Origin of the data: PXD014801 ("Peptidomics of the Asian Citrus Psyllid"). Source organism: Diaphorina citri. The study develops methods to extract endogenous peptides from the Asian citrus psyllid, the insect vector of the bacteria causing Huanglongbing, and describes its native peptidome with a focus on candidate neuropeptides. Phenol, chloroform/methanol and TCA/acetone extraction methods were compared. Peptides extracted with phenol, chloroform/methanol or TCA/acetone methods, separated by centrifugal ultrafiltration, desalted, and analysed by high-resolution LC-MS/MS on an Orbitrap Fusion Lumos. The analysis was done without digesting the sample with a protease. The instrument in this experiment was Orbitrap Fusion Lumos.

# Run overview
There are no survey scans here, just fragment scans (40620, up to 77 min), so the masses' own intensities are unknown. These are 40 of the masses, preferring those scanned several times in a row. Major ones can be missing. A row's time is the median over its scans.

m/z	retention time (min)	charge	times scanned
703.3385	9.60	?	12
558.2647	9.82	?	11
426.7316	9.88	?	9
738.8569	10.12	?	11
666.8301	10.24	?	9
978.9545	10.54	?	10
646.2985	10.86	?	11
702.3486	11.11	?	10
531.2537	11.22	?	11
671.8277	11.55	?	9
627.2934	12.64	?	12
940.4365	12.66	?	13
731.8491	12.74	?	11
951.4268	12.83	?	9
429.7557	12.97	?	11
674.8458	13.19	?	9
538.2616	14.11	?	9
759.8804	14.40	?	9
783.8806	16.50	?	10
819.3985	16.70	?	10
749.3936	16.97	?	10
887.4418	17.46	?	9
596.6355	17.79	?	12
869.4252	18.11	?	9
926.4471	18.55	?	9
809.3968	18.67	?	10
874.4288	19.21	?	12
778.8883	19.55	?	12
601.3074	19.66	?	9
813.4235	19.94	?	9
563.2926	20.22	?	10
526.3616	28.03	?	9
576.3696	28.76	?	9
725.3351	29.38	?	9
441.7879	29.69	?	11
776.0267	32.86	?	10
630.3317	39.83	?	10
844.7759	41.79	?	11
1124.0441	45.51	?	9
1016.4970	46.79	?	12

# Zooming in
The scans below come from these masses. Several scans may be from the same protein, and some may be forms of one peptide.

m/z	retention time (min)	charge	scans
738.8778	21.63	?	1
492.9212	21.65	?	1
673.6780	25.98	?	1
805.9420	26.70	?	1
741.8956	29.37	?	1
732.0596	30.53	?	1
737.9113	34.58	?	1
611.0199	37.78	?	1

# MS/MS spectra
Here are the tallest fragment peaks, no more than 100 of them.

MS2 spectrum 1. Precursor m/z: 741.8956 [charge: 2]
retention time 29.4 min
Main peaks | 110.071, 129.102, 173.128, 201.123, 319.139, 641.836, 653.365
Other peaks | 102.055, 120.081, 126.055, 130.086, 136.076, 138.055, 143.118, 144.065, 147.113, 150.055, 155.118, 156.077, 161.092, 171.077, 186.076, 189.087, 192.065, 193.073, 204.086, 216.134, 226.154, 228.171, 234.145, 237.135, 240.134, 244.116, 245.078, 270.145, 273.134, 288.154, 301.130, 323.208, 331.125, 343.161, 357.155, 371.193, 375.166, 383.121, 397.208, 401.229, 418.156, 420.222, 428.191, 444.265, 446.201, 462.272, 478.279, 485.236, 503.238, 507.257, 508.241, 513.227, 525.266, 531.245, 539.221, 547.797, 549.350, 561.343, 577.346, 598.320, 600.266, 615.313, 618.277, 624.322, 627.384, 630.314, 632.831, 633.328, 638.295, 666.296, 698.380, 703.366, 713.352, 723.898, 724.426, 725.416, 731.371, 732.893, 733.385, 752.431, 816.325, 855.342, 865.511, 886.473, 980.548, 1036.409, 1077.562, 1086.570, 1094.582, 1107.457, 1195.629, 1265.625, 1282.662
Peak assignments:
147.113: y1 +K
234.145: y2 +S
397.208: y3 +Y
525.266: y4 +Q
653.365: y5 +K
752.431: y6 +V
865.511: y7 +L
980.548: y8 +D
1094.582: y9 +N
547.797: y9^2
1195.629: y10 +T
598.320: y10^2
1282.662: y11 +S
641.836: y11^2
698.380: y12^2 +L
201.123: b2 +SL
288.154: b3 +S
503.238: b5 +TN
618.277: b6 +D
1086.570: b10
129.102: y1-H2O
130.086: y1-NH3
216.134: y2-H2O
507.257: y4-H2O
508.241: y4-NH3
1077.562: y9-NH3
1265.625: y11-NH3
632.831: y11-H2O^2
633.328: y11-NH3^2
270.145: b3-H2O
371.193: b4-H2O
485.236: b5-H2O
600.266: b6-H2O
713.352: b7-H2O
173.128: a2
732.893: p-H2O^2
733.385: p-NH3^2
161.092: ST-CO internal
171.077: ST-H2O internal
189.087: ST internal
228.171: VK internal
331.125: TND internal
343.161: NDL internal
418.156: STND internal
420.222: KQY internal
136.076: Imm-Y
Ranking:
1. SLSTNDLVKQYSK, 99%
Protein: Citrate synthase (LOC103505689, A0A1S3CUV0)

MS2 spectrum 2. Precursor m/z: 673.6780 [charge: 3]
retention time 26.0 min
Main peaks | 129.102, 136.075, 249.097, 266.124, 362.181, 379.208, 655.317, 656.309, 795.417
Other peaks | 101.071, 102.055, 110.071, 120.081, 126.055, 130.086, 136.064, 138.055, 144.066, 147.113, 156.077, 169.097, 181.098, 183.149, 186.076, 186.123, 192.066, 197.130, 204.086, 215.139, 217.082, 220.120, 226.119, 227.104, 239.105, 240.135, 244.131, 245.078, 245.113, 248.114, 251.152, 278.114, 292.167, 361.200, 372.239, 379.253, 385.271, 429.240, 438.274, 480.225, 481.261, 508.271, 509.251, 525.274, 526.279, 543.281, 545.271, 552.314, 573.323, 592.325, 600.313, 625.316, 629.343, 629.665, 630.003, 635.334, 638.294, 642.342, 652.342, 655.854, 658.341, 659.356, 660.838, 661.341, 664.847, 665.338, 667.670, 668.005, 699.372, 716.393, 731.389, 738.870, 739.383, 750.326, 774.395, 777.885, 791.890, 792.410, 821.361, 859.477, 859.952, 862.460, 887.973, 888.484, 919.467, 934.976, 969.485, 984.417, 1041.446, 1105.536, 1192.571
Peak assignments:
147.113: y1 +K
438.274: y3 +YK
552.314: y4 +N
862.460: y6 +FY
919.467: y7 +G
1105.536: y9 +GE
1192.571: y10 +S
660.838: y11^2 +K
738.870: y13^2 +GV
795.417: y14^2 +L
859.477: y15^2 +K
887.973: y16^2 +G
592.325: y16^3
635.334: y17^3 +E
245.078: b2 +DE
543.281: b5 +GKL
600.313: b6 +G
699.372: b7 +V
129.102: y1-H2O
130.086: y1-NH3
525.274: b5-H2O
217.082: a2
667.670: p-H2O^3
668.005: p-NH3^3
102.055: Imm-E
120.081: Imm-F
136.075: Imm-Y
661.341: y11^2 M+1
Ranking:
1. DEGKLGVKSGEGFYNYKK, 99%
Protein: 3-hydroxyacyl-CoA dehydrogenase (LOC103515549, A0A1S4EJ38)

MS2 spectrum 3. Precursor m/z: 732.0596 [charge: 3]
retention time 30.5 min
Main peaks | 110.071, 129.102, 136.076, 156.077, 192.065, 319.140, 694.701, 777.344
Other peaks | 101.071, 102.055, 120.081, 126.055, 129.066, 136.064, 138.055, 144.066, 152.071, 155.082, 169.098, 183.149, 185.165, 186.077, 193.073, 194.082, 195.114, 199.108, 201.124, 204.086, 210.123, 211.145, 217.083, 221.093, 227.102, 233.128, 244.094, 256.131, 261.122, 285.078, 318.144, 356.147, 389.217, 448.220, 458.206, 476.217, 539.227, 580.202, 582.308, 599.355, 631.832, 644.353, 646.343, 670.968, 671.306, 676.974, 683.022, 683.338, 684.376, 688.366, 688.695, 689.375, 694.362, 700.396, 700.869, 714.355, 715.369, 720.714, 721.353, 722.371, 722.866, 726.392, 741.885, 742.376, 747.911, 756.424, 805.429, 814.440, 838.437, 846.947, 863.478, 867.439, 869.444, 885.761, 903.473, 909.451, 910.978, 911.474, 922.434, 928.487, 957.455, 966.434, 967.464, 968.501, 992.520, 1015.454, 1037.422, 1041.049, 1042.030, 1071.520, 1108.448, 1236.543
Peak assignments:
261.122: y2 +DQ-(-0.98)
389.217: y3 +K
195.114: y3^2
599.355: y5 +PI
700.396: y6 +T
756.424: y13^2
863.478: y15^2 +VD
992.520: y17^2 +EE
1041.049: y18^2 +P
211.145: b2 +LP
683.338: b6
846.947: b15^2
903.473: b16^2 +I
129.066: y1-NH3
244.094: y2-NH3
747.911: y13-NH3^2
805.429: y14-NH3^2
838.437: b15-NH3^2
183.149: a2
726.392: p-NH3^3
101.071: Imm-Q
102.055: Imm-E
Ranking:
1. LPEEVDWRNKGAVTPIKDQ-(-0.98), 99%
Protein: Cathepsin L-like protein (A0A6G7S618)

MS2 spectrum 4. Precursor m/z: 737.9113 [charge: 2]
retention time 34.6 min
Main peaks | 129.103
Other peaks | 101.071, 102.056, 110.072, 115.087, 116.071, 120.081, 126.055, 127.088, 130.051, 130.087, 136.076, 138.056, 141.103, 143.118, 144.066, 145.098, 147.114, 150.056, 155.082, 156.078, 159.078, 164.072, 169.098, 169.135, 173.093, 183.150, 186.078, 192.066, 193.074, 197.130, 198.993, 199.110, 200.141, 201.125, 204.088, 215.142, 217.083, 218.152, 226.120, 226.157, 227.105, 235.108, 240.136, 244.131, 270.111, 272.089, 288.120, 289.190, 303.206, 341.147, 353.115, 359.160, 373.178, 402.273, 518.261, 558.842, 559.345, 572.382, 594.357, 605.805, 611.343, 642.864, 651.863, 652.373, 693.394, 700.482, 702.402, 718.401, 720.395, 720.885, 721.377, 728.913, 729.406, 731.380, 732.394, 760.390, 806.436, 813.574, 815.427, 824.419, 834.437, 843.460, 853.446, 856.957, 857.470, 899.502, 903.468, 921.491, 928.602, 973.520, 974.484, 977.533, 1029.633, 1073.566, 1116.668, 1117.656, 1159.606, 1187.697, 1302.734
Peak assignments:
147.114: y1 +K
218.152: y2 +A
289.190: y3 +A
402.273: y4 +L
572.382: y6 +AV
700.482: y7 +K
813.574: y8 +L
928.602: y9 +D
1029.633: y10 +T
1116.668: y11 +S
558.842: y11^2
1187.697: y12 +A
594.357: y12^2
1302.734: y13 +D
651.863: y13^2
702.402: y14^2 +T
173.093: b2 +AT
288.120: b3 +D
359.160: b4 +A
974.484: b10
1073.566: b11 +V
129.103: y1-H2O
130.087: y1-NH3
200.141: y2-H2O
201.125: y2-NH3
642.864: y13-H2O^2
693.394: y14-H2O^2
155.082: b2-H2O
270.111: b3-H2O
341.147: b4-H2O
145.098: a2
728.913: p-H2O^2
729.406: p-NH3^2
559.345: y11^2 M+1
Ranking:
1. ATDASTDLKAVLAAK, 99%
Protein: Citrate synthase (LOC103505689, A0A1S3CUV0)

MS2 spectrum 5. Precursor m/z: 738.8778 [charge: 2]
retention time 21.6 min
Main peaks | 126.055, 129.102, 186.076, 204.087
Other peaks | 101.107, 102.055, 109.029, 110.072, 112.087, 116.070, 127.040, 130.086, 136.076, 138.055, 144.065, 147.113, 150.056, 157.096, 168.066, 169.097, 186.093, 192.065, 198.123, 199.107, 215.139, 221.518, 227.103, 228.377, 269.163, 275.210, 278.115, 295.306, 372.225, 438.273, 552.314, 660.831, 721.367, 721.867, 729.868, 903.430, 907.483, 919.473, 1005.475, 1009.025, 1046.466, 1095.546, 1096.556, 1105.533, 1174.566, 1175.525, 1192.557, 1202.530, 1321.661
Relative to scan 2, the neutral mass is about 542.27 Da lighter. Shared peaks include scan 2's y1, y3, y4, y7, y9, y10 and y11^2. Moved by the same mass: scan 2's b7 to 157.096 (b2 here).
Peak assignments:
147.113: y1 +K
275.210: y2 +K
438.273: y3 +Y
552.314: y4 +N
919.473: y7 +GFY
1105.533: y9 +GE
1192.557: y10 +S
660.831: y11^2 +K
157.096: b2 +GV
372.225: b4 +KS
1202.530: b11
130.086: y1-NH3
1174.566: y10-H2O
1175.525: y10-NH3
129.102: a2
729.868: p-H2O^2
278.115: YN internal
101.107: Imm-K
102.055: Imm-E
136.076: Imm-Y
Ranking:
1. GVKSGEGFYNYKK, 99%
Protein: 3-hydroxyacyl-CoA dehydrogenase (LOC103515549, A0A1S4EJ38)

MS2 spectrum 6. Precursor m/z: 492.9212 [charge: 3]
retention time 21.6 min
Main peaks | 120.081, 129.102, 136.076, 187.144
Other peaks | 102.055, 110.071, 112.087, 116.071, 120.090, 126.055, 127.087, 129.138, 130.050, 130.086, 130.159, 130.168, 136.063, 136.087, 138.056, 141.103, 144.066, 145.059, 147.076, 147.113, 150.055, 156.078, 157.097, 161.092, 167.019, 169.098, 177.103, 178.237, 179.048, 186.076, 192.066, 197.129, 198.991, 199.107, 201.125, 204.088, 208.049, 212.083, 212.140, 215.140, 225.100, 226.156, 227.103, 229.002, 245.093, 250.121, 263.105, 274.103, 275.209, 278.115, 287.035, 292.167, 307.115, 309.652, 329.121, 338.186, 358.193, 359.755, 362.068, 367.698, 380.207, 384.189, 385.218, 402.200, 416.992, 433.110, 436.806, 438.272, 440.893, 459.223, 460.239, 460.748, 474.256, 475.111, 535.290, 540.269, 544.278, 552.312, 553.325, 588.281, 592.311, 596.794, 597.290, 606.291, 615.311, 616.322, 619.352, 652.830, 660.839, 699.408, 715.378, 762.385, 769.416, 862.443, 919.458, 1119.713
The same neutral mass as scan 5, in a different charge state and at about the same time. Shared peaks include that scan's b2, y1, y2, y3, y4, y7 and y11^2.
Peak assignments:
147.113: y1 +K
275.209: y2 +K
438.272: y3 +Y
552.312: y4 +N
715.378: y5 +Y
358.193: y5^2
862.443: y6 +F
919.458: y7 +G
460.239: y7^2
596.794: y10^2 +SGE
660.839: y11^2 +K
440.893: y11^3
157.097: b2 +GV
615.311: b7
762.385: b8 +F
130.086: y1-NH3
535.290: y4-NH3
588.281: y10-NH3^2
540.269: b6-H2O
597.290: b7-H2O
129.102: a2
145.059: SG internal
250.121: YN-CO internal
274.103: SGE internal
278.115: YN internal
292.167: YK internal
402.200: KSGE internal
102.055: Imm-E
120.081: Imm-F
136.076: Imm-Y
Ranking:
1. GVKSGEGFYNYKK, 99%
Protein: 3-hydroxyacyl-CoA dehydrogenase (LOC103515549, A0A1S4EJ38)

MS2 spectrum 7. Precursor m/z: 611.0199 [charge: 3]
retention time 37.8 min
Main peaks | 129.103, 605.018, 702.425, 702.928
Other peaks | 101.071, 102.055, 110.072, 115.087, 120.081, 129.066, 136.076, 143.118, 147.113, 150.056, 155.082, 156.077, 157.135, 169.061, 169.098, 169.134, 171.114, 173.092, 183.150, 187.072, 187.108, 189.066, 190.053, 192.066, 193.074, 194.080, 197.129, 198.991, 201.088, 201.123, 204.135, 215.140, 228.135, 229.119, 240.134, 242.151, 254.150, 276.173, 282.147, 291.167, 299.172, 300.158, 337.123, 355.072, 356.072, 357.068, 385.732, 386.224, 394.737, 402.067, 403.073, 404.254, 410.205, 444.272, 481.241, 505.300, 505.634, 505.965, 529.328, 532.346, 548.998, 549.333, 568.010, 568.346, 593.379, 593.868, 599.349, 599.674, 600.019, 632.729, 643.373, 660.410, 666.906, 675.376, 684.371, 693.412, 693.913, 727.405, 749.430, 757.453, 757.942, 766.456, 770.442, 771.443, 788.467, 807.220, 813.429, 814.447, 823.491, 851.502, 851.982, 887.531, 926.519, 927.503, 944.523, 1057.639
Peak assignments:
147.113: y1 +K
204.135: y2 +G
291.167: y3 +S
404.254: y4 +L
532.346: y5 +K
660.410: y6 +Q
788.467: y7 +Q
394.737: y7^2
887.531: y8 +V
444.272: y8^2
1057.639: y10 +GL
529.328: y10^2
593.379: y11^2 +K
666.906: y12^2 +F
702.425: y13^2 +A
766.456: y14^2 +Q
548.998: y15^3 +L
851.502: y16^2 +G
568.010: y16^3
187.072: b2 +EG
300.158: b3 +L
944.523: b9
129.103: y1-H2O
187.108: y2-NH3
643.373: y6-NH3
771.443: y7-NH3
385.732: y7-H2O^2
386.224: y7-NH3^2
693.412: y13-H2O^2
693.913: y13-NH3^2
757.453: y14-H2O^2
757.942: y14-NH3^2
169.061: b2-H2O
282.147: b3-H2O
410.205: b4-H2O
481.241: b5-H2O
813.429: b8-H2O
926.519: b9-H2O
927.503: b9-NH3
102.055: a1
605.018: p-H2O^3
143.118: GL-CO internal
171.114: GL internal
201.123: LS internal
228.135: VQ internal
242.151: LQ internal
276.173: FK internal
299.172: GLQ internal
101.071: Imm-Q
120.081: Imm-F
549.333: y15^3 M+1
568.346: y16^3 M+1
702.928: y13^2 M+1
Ranking:
1. EGLQAFKGLVQQKLSGK, 99%
Protein: Glutathione S-transferase 1 (LOC103512792, A0A1S4EFV7)

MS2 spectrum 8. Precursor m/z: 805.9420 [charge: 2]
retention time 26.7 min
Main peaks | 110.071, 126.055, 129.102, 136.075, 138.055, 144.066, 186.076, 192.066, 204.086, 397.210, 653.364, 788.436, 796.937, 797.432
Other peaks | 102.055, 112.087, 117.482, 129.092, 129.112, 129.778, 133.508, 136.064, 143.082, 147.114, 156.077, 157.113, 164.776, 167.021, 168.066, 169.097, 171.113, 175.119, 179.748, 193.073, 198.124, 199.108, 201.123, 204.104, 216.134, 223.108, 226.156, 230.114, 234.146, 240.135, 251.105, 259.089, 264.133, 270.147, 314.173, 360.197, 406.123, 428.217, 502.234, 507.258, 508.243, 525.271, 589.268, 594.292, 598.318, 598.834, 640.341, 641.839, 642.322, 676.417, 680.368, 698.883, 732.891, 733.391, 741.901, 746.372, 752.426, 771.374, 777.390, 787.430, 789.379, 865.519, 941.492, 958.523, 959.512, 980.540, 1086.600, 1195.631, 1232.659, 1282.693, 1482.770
Against scan 1, this peptide measures about 128.09 Da heavier. Shared peaks include that scan's y4, y5, y6, y7, y8, y10, y10^2 and y11^2. Shifted by that mass: that scan's b6 to 746.372 (b7 here).
Peak assignments:
147.114: y1 +K
234.146: y2 +S
397.210: y3 +Y
525.271: y4 +Q
653.364: y5 +K
752.426: y6 +V
865.519: y7 +L
980.540: y8 +D
1195.631: y10 +TN
598.318: y10^2
641.839: y11^2 +S
1482.770: y13 +SL
741.901: y13^2
216.134: b2 +KS
746.372: b7
958.523: b9 +LV
1086.600: b10 +K
732.891: b13^2 +QYS
129.102: y1-H2O
507.258: y4-H2O
508.243: y4-NH3
733.391: y13-NH3^2
198.124: b2-H2O
199.108: b2-NH3
941.492: b9-NH3
598.834: b11-H2O^2
680.368: b12-H2O^2
796.937: p-H2O^2
797.432: p-NH3^2
136.075: Imm-Y
Ranking:
1. KSLSTNDLVKQYSK, 99%
Protein: Citrate synthase (LOC103505689, A0A1S3CUV0)

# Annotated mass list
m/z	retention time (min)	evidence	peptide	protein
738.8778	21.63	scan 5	GVKSGEGFYNYKK	3-hydroxyacyl-CoA dehydrogenase (A0A1S4EJ38)
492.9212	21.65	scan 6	GVKSGEGFYNYKK	3-hydroxyacyl-CoA dehydrogenase (A0A1S4EJ38)
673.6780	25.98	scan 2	DEGKLGVKSGEGFYNYKK	3-hydroxyacyl-CoA dehydrogenase (A0A1S4EJ38)
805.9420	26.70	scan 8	KSLSTNDLVKQYSK	Citrate synthase (A0A1S3CUV0)
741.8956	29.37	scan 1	SLSTNDLVKQYSK	Citrate synthase (A0A1S3CUV0)
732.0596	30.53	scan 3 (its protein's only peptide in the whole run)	LPEEVDWRNKGAVTPIKDQ-(-0.98)	Cathepsin L-like protein (A0A6G7S618) (rests on one peptide)
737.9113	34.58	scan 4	ATDASTDLKAVLAAK	Citrate synthase (A0A1S3CUV0)
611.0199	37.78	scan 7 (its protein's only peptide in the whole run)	EGLQAFKGLVQQKLSGK	Glutathione S-transferase 1 (A0A1S4EFV7) (rests on one peptide)

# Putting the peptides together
- Scans 1, 4 and 8: 3 peptides of Citrate synthase (LOC103505689, A0A1S3CUV0). These scans cover residues 25-39 and 450-463 of its 463 residues.
- Scans 2, 5 and 6: 2 peptides of 3-hydroxyacyl-CoA dehydrogenase (LOC103515549, A0A1S4EJ38). These scans cover residues 288-305 of its 305 residues.